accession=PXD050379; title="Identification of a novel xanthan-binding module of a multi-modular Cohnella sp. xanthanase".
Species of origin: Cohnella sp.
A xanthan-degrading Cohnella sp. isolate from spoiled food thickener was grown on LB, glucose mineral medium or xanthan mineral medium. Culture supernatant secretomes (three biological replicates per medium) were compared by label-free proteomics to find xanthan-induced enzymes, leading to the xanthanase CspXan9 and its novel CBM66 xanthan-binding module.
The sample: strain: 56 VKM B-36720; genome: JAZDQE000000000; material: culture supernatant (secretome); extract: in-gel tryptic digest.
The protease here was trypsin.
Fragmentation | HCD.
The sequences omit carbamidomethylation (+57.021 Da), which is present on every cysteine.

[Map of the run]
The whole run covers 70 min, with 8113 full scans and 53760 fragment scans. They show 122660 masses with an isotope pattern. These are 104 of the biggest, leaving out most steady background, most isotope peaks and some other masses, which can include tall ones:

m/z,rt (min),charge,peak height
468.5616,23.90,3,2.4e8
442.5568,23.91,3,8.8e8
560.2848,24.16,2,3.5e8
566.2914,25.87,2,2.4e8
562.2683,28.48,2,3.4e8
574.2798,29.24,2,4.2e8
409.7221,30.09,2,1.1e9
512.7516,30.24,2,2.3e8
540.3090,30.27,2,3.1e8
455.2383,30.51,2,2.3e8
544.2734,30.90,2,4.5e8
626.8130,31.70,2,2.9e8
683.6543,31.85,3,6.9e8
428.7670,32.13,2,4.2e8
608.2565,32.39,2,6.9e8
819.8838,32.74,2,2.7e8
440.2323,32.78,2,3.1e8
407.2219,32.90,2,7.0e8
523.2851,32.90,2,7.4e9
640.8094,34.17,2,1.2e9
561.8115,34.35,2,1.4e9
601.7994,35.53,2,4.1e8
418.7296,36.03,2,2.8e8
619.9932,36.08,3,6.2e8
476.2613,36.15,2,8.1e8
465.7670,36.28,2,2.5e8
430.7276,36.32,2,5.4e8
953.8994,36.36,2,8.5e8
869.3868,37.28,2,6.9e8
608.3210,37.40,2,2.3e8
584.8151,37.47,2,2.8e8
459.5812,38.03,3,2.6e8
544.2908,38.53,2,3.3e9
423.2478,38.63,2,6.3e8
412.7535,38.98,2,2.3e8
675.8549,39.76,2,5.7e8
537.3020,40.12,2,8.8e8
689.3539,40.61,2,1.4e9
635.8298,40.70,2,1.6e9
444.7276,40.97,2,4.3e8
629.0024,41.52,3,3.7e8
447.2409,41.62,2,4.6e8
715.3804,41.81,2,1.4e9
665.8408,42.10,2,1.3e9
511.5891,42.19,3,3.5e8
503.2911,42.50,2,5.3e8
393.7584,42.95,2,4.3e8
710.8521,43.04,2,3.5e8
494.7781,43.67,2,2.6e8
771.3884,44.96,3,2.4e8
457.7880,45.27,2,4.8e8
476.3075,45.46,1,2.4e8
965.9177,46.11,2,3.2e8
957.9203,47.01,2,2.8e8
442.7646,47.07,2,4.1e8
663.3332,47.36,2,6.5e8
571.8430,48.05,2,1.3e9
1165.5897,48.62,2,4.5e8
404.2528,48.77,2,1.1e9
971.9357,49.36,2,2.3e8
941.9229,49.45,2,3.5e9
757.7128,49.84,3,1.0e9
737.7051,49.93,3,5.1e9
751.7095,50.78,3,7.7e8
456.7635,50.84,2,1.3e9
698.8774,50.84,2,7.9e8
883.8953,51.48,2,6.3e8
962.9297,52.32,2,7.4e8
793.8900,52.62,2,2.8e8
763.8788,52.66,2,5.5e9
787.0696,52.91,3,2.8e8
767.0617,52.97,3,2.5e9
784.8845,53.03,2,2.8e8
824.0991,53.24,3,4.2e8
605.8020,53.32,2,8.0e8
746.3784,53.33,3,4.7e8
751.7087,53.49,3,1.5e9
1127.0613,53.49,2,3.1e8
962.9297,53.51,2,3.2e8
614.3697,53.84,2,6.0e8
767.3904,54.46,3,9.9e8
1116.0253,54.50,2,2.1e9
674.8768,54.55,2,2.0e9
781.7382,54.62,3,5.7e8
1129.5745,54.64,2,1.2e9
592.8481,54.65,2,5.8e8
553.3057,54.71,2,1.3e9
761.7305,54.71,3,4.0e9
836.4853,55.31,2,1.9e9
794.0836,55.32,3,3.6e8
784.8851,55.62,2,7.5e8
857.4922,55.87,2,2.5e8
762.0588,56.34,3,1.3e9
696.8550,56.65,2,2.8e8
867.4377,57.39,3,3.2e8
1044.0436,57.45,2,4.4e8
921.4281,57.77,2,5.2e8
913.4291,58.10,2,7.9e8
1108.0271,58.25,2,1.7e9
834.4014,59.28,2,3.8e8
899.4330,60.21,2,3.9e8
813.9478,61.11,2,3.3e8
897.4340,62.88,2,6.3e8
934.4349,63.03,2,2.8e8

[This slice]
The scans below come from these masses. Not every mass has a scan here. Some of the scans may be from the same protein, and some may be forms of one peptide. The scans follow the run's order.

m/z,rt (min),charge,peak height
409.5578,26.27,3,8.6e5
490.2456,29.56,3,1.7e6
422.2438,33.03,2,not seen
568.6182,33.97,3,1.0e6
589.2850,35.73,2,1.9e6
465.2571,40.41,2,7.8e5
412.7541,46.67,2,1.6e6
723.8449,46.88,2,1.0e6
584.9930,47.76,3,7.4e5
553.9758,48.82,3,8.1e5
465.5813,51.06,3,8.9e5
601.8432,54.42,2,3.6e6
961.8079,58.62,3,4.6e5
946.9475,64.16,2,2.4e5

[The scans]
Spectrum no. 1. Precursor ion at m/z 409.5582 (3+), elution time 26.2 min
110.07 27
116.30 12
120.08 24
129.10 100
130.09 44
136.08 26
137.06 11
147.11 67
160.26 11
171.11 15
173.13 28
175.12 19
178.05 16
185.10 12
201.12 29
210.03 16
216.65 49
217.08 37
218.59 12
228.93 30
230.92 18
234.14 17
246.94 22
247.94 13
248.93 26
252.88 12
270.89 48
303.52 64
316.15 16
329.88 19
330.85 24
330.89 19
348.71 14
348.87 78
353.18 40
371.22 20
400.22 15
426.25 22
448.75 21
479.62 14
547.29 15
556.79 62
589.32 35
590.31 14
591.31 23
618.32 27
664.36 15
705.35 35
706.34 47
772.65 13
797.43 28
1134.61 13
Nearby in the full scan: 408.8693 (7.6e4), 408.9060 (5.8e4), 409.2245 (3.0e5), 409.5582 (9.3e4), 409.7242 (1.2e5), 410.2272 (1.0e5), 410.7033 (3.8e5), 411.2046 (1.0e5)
Fragment matches:
147.11: y1
234.14: y2
589.32: y5
797.43: y7
448.75: y8^2
556.79: y10^2
201.12: b2
129.10: y1-H2O
130.09: y1-NH3
173.13: a2
316.15: int(SEV)
110.07: immonium H
Putative IDs:
* ISEVAHNIQSK with an M+1 precursor, 99%
Source protein: Asp23/Gls24 family envelope stress response protein (KB449_15605, A0ABT6TJD5, Cohnella hashimotonis)

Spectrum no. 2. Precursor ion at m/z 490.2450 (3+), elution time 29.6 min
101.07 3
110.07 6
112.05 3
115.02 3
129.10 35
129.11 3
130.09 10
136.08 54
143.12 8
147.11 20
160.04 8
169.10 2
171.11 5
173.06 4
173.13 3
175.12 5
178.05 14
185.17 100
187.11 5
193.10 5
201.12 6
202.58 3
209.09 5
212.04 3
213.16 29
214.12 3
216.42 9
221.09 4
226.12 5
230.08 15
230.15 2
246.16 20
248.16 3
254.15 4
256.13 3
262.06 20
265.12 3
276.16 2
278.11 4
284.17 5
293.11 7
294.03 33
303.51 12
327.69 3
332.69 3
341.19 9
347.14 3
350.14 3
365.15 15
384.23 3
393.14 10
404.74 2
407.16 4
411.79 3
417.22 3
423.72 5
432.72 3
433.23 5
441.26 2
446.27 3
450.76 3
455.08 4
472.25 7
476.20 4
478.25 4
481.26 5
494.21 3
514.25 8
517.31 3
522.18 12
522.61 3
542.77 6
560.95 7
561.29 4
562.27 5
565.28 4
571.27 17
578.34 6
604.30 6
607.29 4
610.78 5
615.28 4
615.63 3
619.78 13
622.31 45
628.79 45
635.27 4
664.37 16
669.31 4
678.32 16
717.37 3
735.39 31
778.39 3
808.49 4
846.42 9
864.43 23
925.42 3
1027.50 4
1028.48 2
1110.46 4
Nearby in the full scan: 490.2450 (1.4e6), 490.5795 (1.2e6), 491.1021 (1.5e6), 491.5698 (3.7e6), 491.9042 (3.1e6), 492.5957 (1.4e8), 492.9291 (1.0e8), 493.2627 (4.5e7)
Fragment matches:
147.11: y1
284.17: y2
341.19: y3
478.25: y4
565.28: y5
622.31: y6
735.39: y7
864.43: y8
432.72: y8^2
1027.50: y9
514.25: y9^2
542.77: y10^2
571.27: y11^2
628.79: y12^2
678.32: y13^2
213.16: b2
129.10: y1-H2O
130.09: y1-NH3
604.30: y6-H2O
717.37: y7-H2O
846.42: y8-H2O
423.72: y8-H2O^2
562.27: y11-H2O^2
619.78: y12-H2O^2
669.31: y13-H2O^2
185.17: a2
143.12: int(IG-CO)
171.11: int(IG)
173.06: int(DG)
193.10: int(GY-CO)
221.09: int(GY)
230.08: int(DGG)
278.11: int(GGY)
293.11: int(YE)
350.14: int(GYE)
393.14: int(DGGY)
407.16: int(GGYE)
110.07: immonium H
136.08: immonium Y
Putative IDs:
* IVDGGYEIGSHGHK, 99%
Source protein: Polysaccharide deacetylase family sporulation protein PdaB (pdaB, A0ABT6T9D6, Cohnella hashimotonis)

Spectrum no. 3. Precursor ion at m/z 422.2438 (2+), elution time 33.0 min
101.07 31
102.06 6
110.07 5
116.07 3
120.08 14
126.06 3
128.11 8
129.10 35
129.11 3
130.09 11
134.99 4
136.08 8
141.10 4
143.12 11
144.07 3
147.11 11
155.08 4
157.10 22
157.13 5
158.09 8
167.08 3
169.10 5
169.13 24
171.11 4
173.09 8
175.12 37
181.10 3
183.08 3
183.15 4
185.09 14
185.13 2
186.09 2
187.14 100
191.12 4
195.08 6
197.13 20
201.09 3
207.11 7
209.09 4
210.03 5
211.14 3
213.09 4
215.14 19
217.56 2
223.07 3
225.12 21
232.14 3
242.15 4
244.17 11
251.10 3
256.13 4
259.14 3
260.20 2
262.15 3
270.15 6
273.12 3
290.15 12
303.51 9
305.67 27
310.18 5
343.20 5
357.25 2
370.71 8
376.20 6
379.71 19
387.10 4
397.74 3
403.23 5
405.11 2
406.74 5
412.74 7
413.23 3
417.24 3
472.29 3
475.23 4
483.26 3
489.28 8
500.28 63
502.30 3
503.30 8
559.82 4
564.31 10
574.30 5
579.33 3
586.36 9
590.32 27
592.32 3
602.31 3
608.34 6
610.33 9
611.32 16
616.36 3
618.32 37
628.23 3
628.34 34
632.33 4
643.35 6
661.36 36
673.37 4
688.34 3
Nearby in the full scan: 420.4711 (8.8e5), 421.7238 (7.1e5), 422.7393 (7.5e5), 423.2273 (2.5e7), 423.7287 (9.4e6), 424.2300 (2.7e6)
Fragment matches:
175.12: y1
290.15: y2
403.23: y3
500.28: y4
628.34: y5
215.14: b2
343.20: b3
158.09: y1-NH3
273.12: y2-NH3
483.26: y4-NH3
610.33: y5-H2O
611.32: y5-NH3
305.67: y5-H2O^2
197.13: b2-H2O
187.14: a2
412.74: prec-H2O^2
413.23: prec-NH3^2
101.07: immonium Q
129.11: immonium R
Putative IDs:
* TIQPLDR with an M+1 precursor, 98%
Source protein: Alpha-ketoacid dehydrogenase subunit beta (KB449_10445, A0ABT6THG0, Cohnella hashimotonis)

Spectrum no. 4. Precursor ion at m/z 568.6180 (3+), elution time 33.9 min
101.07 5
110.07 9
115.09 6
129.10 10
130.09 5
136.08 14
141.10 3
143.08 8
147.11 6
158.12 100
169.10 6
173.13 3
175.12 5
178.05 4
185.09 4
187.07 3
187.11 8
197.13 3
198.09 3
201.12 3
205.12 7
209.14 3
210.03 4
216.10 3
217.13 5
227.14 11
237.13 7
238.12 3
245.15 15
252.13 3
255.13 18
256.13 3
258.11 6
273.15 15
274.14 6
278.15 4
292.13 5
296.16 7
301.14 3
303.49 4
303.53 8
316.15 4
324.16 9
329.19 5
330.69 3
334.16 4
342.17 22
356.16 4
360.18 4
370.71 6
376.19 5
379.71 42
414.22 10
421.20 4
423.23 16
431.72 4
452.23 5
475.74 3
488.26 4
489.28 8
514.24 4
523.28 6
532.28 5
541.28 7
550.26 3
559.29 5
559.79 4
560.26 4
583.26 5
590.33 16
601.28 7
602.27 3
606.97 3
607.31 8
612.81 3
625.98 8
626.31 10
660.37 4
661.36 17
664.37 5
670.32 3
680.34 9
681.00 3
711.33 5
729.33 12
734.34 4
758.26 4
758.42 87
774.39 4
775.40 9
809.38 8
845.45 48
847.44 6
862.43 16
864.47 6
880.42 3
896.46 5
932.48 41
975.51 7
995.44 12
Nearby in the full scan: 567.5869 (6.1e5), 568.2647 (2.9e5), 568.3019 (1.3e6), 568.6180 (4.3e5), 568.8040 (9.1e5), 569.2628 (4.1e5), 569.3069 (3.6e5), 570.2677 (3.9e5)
Fragment matches:
147.11: y1
660.37: y5
330.69: y5^2
775.40: y6
862.43: y7
431.72: y7^2
975.51: y8
488.26: y8^2
514.24: b4
301.14: b5^2
729.33: b6
129.10: y1-H2O
130.09: y1-NH3
583.26: b5-H2O
292.13: b5-H2O^2
711.33: b6-H2O
356.16: b6-H2O^2
209.14: a2
101.07: immonium Q
110.07: immonium H
136.08: immonium Y
Putative IDs:
* HVNYSQLSDDEIRK, 90%
Source protein: Polysaccharide deacetylase family sporulation protein PdaB (pdaB, A0ABT6T9D6, Cohnella hashimotonis)

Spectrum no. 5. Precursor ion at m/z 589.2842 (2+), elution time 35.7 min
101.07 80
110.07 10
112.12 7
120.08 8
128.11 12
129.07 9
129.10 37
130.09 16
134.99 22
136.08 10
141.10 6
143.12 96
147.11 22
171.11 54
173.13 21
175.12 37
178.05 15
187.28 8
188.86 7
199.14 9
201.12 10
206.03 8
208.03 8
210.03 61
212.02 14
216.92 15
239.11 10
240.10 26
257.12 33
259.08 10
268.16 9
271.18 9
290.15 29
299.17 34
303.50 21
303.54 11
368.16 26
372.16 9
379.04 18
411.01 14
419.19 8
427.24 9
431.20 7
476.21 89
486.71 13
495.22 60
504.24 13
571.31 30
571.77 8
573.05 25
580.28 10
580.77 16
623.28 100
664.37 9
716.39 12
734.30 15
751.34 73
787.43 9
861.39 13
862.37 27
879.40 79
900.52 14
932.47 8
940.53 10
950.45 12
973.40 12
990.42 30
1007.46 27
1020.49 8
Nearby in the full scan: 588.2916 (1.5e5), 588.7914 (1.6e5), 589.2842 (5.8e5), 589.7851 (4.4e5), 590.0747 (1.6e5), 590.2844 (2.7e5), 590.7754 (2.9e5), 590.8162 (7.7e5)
Fragment matches:
175.12: y1
290.15: y2
419.19: y3
476.21: y4
623.28: y5
751.34: y6
879.40: y7
1007.46: y8
504.24: y8^2
171.11: b2
299.17: b3
427.24: b4
734.30: y6-NH3
861.39: y7-H2O
862.37: y7-NH3
431.20: y7-H2O^2
990.42: y8-NH3
495.22: y8-H2O^2
143.12: a2
271.18: a3
580.28: prec-H2O^2
580.77: prec-NH3^2
257.12: int(QQ)
101.07: immonium Q
120.08: immonium F
Putative IDs:
* GLQQQFGEDR, 99%
Source protein: Alpha-ketoacid dehydrogenase subunit beta (KB449_10445, A0ABT6THG0, Cohnella hashimotonis)

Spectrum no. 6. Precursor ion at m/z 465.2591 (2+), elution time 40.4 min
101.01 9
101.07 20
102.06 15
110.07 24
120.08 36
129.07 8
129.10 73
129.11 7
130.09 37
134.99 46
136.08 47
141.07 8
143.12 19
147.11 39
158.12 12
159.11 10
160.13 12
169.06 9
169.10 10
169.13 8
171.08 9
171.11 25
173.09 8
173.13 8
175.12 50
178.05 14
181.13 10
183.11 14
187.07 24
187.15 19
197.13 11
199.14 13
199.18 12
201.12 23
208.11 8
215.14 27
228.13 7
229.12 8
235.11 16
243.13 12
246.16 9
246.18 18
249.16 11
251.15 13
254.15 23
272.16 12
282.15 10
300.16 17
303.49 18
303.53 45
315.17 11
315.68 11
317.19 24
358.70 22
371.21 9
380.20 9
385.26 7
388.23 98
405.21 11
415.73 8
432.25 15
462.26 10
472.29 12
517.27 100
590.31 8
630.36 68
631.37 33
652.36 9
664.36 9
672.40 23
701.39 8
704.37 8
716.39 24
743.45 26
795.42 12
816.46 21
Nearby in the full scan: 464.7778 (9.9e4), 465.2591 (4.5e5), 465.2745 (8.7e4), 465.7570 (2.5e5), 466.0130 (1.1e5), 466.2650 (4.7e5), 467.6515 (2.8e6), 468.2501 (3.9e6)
Fragment matches:
175.12: y1
246.16: y2
317.19: y3
388.23: y4
517.27: y5
630.36: y6
315.68: y6^2
743.45: y7
187.07: b2
300.16: b3
371.21: y4-NH3
169.06: b2-H2O
282.15: b3-H2O
102.06: a1
272.16: a3
Putative IDs:
* EGILEAAAR, 99%
Source protein: Alpha-ketoacid dehydrogenase subunit beta (KB449_10445, A0ABT6THG0, Cohnella hashimotonis)

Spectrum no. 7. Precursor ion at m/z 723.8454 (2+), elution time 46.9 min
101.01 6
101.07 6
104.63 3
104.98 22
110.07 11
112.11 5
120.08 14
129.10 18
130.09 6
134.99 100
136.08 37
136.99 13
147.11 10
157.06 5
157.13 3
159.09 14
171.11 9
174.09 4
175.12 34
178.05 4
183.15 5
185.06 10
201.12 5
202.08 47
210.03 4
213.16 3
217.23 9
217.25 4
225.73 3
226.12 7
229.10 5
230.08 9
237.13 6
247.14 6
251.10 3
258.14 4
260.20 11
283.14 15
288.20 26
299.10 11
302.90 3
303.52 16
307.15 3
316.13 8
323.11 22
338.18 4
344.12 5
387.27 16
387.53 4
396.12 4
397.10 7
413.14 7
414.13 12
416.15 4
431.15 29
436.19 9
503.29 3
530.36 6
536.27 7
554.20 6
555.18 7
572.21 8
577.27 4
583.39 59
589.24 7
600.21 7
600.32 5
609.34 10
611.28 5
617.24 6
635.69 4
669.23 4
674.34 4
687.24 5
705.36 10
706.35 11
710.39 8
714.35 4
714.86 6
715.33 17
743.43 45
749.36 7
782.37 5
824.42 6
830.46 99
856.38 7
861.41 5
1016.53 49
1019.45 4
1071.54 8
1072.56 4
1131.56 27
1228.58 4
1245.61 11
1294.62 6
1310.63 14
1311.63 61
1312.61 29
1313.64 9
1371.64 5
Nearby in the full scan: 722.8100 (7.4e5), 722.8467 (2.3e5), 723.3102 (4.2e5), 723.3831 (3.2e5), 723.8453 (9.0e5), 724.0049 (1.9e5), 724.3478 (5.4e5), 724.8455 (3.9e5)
Fragment matches:
175.12: y1
288.20: y2
387.27: y3
583.39: y5
743.43: y6
830.46: y7
1016.53: y8
1131.56: y9
1245.61: y10
202.08: b2
316.13: b3
431.15: b4
617.24: b5
1228.58: y10-NH3
185.06: b2-NH3
299.10: b3-NH3
413.14: b4-H2O
414.13: b4-NH3
600.21: b5-NH3
687.24: b6-NH3
174.09: a2
715.33: prec-NH3^2
213.16: int(VI)
230.08: int(ND)
344.12: int(NND)
159.09: immonium W
Putative IDs:
* SNNDWSCPVVIR, 99%
Source protein: Alpha-ketoacid dehydrogenase subunit beta (KB449_10445, A0ABT6THG0, Cohnella hashimotonis)

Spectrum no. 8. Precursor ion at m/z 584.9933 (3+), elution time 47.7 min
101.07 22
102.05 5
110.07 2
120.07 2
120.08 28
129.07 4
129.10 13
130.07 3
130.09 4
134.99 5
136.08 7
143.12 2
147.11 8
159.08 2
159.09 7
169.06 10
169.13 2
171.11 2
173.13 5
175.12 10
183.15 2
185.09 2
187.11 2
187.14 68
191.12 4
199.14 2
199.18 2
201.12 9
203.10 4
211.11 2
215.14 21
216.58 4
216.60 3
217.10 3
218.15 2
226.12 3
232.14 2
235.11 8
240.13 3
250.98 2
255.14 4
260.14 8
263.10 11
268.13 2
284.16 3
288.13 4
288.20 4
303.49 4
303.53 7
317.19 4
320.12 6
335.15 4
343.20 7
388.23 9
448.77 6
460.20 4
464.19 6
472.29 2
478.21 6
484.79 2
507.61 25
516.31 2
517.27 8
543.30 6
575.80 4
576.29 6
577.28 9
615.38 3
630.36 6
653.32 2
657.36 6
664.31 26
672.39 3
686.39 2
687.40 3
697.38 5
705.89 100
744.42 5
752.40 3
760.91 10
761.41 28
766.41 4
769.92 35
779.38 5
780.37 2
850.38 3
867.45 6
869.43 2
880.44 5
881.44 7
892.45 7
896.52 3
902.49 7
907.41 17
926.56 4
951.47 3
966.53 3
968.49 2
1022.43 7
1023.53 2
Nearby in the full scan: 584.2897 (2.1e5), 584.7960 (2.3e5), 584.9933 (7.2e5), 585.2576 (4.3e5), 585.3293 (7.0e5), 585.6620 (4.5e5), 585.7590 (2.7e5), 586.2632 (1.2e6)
Compared with scan 6, the neutral mass is about 823.45 Da heavier. Shared peaks include scan 6's y1, y3, y4, y5 and y6.
Fragment matches:
175.12: y1
317.19: y3
388.23: y4
517.27: y5
630.36: y6
543.30: y10^2
657.36: y12^2
705.89: y13^2
769.92: y14^2
215.14: b2
343.20: b3
697.38: y13-NH3^2
760.91: y14-H2O^2
761.41: y14-NH3^2
187.14: a2
143.12: int(GI-CO)
171.11: int(GI)
226.12: int(QP)
101.07: immonium Q
102.05: immonium E
Putative IDs:
* TIQPLDREGILEAAAR, 99%
Source protein: Alpha-ketoacid dehydrogenase subunit beta (KB449_10445, A0ABT6THG0, Cohnella hashimotonis)

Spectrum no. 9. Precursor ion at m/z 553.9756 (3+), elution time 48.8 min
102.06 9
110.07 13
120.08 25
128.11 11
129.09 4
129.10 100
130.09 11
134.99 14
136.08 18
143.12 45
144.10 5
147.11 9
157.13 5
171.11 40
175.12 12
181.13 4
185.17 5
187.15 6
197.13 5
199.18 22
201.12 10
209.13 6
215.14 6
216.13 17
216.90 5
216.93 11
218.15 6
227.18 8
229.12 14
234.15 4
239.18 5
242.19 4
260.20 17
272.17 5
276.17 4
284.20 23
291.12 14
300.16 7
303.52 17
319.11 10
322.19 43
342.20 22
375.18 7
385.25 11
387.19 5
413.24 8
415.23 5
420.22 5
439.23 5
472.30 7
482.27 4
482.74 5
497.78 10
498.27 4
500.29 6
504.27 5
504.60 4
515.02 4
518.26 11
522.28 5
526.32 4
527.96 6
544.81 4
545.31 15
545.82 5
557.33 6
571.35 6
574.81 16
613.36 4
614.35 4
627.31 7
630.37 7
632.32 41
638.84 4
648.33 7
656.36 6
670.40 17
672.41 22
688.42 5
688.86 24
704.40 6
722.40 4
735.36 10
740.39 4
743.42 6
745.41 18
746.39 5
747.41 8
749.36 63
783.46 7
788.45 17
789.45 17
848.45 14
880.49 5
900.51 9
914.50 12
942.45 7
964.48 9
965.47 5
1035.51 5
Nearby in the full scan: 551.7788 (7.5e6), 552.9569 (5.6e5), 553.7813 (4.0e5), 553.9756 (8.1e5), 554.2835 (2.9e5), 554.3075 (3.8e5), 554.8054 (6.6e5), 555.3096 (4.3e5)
Fragment matches:
175.12: y1
322.19: y2
749.36: y7
375.18: y7^2
439.23: y8^2
964.48: y9
482.74: y9^2
1035.51: y10
518.26: y10^2
574.81: y11^2
632.32: y12^2
688.86: y13^2
745.41: y14^2
171.11: b2
284.20: b3
783.46: b8
143.12: a2
300.16: int(DLA)
342.20: int(IID)
387.19: int(DLAS)
413.24: int(IDLA)
120.08: immonium F
Putative IDs:
* AVIIDLASKPGGTDFR, 99%
Source protein: Dipicolinate synthase subunit DpsA (dpsA, A0ABT6TH50, Cohnella hashimotonis)

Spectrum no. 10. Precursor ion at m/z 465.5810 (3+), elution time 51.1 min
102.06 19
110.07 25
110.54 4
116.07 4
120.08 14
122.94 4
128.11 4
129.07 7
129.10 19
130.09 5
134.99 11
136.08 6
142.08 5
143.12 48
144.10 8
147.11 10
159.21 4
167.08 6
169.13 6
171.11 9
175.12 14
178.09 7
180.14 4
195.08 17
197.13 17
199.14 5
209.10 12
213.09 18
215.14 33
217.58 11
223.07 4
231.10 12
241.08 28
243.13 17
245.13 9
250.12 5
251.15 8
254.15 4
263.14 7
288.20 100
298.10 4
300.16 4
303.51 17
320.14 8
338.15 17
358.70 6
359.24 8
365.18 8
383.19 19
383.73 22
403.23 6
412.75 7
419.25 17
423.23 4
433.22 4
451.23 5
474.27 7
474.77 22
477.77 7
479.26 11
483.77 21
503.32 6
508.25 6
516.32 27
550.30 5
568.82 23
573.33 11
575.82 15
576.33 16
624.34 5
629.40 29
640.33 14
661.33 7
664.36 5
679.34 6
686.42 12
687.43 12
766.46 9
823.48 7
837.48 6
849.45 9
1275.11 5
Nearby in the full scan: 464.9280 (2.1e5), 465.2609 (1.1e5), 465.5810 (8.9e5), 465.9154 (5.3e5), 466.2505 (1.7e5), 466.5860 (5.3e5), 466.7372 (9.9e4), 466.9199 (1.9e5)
Fragment matches:
175.12: y1
288.20: y2
403.23: y3
516.32: y4
629.40: y5
766.46: y6
383.73: y6^2
837.48: y7
419.25: y7^2
483.77: y8^2
568.82: y10^2
474.77: y8-H2O^2
624.34: y11-H2O^2
241.08: b2-H2O
298.10: b3-H2O
102.06: a1
231.10: a2
300.16: int(EGI)
320.14: int(EAH-H2O)
338.15: int(EAH)
451.23: int(IEAH)
479.26: int(HILD)
110.07: immonium H
Putative IDs:
* EEGIEAHILDLR, 99%
Source protein: Alpha-ketoacid dehydrogenase subunit beta (KB449_10445, A0ABT6THG0, Cohnella hashimotonis)

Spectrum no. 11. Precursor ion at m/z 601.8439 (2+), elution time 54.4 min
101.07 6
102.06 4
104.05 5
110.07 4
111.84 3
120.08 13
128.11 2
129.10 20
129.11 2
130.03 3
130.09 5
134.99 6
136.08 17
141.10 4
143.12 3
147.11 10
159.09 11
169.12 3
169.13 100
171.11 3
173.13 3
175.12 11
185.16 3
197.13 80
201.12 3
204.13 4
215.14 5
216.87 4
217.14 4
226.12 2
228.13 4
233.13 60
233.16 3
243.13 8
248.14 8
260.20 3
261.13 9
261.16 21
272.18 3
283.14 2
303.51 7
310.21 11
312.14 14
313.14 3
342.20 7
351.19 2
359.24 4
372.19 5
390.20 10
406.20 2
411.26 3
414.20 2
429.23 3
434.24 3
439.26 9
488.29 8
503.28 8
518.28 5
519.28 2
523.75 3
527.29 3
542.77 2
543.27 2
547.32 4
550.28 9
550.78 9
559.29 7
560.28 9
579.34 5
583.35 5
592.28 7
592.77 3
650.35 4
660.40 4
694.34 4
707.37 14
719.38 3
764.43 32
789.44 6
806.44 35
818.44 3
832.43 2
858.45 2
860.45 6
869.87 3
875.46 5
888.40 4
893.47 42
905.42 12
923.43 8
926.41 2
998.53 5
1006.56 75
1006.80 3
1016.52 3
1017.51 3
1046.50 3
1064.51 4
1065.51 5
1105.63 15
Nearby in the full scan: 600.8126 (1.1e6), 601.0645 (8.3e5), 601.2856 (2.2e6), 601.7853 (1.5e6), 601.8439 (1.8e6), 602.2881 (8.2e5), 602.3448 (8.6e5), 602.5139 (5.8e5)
Fragment matches:
175.12: y1
359.24: y3
488.29: y4
764.43: y6
893.47: y7
1006.56: y8
1105.63: y9
197.13: b2
310.21: b3
439.26: b4
583.35: y5-H2O
875.46: y7-H2O
169.13: a2
411.26: a4
215.14: int(IE-CO)
243.13: int(IE)
342.20: int(VIE)
406.20: int(IEY)
102.06: immonium E
129.11: immonium R
136.08: immonium Y
Putative IDs:
* PVIEYIEAIR, 99%
Source protein: a variant or close relative of Alpha-ketoacid dehydrogenase subunit beta (KB449_10445, A0ABT6THG0, Cohnella hashimotonis)

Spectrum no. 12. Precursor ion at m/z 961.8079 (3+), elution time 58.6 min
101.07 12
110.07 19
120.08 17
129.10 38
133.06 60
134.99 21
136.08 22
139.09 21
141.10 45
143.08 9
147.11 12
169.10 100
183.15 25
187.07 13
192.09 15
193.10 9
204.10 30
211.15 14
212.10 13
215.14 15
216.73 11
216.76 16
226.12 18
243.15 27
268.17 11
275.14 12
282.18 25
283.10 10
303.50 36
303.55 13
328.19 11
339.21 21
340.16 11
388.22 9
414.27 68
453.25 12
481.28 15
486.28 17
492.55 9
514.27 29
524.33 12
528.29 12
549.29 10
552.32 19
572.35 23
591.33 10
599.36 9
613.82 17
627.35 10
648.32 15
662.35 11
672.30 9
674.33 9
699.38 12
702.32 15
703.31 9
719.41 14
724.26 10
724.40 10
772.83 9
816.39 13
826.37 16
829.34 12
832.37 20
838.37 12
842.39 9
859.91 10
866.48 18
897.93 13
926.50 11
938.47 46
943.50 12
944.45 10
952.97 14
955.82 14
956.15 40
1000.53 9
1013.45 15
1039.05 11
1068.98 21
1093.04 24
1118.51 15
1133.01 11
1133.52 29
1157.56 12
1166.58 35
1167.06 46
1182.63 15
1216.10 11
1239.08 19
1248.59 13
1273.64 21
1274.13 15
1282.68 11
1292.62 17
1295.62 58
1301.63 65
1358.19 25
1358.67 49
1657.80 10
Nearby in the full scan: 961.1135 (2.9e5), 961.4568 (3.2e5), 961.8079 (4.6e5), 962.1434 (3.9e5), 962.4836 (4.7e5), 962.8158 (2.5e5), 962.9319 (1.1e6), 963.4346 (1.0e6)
Fragment matches:
147.11: y1
414.27: y4
572.35: y6
719.41: y7
866.48: y8
591.33: y11^2
1282.68: y12
1657.80: y15
897.93: y16^2
1093.04: y20^2
1166.58: y21^2
1216.10: y22^2
1301.63: y25^2
1358.19: y26^2
169.10: b2
282.18: b3
339.21: b4
453.25: b6
552.32: b7
699.38: b8
926.50: b11
613.82: b13^2
129.10: y1-H2O
1157.56: y21-H2O^2
1292.62: y25-H2O^2
648.32: b14-H2O^2
141.10: a2
524.33: a7
955.82: prec-H2O^3
956.15: prec-NH3^3
268.17: int(PIG)
101.07: immonium Q
110.07: immonium H
120.08: immonium F
136.08: immonium Y
Putative IDs:
* APIGGGVFGGLYHSQCTESVFFGTPGLK, 99%
Source protein: Alpha-ketoacid dehydrogenase subunit beta (KB449_10445, A0ABT6THG0, Cohnella hashimotonis)

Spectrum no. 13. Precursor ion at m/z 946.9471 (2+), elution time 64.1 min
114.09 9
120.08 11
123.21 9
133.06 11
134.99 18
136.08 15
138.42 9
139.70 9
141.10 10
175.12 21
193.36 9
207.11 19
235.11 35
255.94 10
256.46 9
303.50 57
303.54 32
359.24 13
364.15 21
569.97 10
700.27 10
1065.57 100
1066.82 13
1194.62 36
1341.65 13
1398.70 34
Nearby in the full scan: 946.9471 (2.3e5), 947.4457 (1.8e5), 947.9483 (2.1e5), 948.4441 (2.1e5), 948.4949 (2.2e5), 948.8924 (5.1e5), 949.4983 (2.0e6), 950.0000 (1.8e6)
Fragment matches:
175.12: y1
359.24: y3
1065.57: y9
1194.62: y10
1398.70: y12
235.11: b2
364.15: b3
207.11: a2
120.08: immonium F
136.08: immonium Y
Putative IDs:
* AYEMGFEPFYIADLAR, 90%
Source protein: Dipicolinate synthase subunit DpsA (dpsA, A0ABT6TH50, Cohnella hashimotonis)

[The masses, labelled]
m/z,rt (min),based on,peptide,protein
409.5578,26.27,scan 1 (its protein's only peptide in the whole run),ISEVAHNIQSK with an M+1 precursor,Asp23/Gls24 family envelope stress response protein (A0ABT6TJD5) (rests on one peptide)
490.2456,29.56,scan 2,IVDGGYEIGSHGHK,pdaB
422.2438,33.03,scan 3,TIQPLDR with an M+1 precursor,Alpha-ketoacid dehydrogenase subunit beta (A0ABT6THG0)
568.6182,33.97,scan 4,HVNYSQLSDDEIRK,pdaB
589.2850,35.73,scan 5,GLQQQFGEDR,Alpha-ketoacid dehydrogenase subunit beta (A0ABT6THG0)
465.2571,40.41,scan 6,EGILEAAAR,Alpha-ketoacid dehydrogenase subunit beta (A0ABT6THG0)
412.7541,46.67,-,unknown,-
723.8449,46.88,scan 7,SNNDWSCPVVIR,Alpha-ketoacid dehydrogenase subunit beta (A0ABT6THG0)
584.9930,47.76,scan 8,TIQPLDREGILEAAAR,Alpha-ketoacid dehydrogenase subunit beta (A0ABT6THG0)
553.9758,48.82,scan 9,AVIIDLASKPGGTDFR,dpsA
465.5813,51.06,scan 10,EEGIEAHILDLR,Alpha-ketoacid dehydrogenase subunit beta (A0ABT6THG0)
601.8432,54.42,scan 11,PVIEYIEAIR,a variant or close relative of Alpha-ketoacid dehydrogenase subunit beta (A0ABT6THG0)
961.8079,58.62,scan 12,APIGGGVFGGLYHSQCTESVFFGTPGLK,Alpha-ketoacid dehydrogenase subunit beta (A0ABT6THG0)
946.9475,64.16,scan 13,AYEMGFEPFYIADLAR,dpsA

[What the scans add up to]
- Scans 2 and 4: 2 peptides of Polysaccharide deacetylase family sporulation protein PdaB (pdaB, A0ABT6T9D6, Cohnella hashimotonis). These scans cover residues 104-131 of its 261 residues.
- Scans 3, 5, 6, 7, 8, 10, 11 and 12: 8 peptides of Alpha-ketoacid dehydrogenase subunit beta (KB449_10445, A0ABT6THG0, Cohnella hashimotonis) or of its close relatives.
- Scans 9 and 13: 2 peptides of Dipicolinate synthase subunit DpsA (dpsA, A0ABT6TH50, Cohnella hashimotonis). These scans cover residues 193-208 and 237-252 of its 298 residues.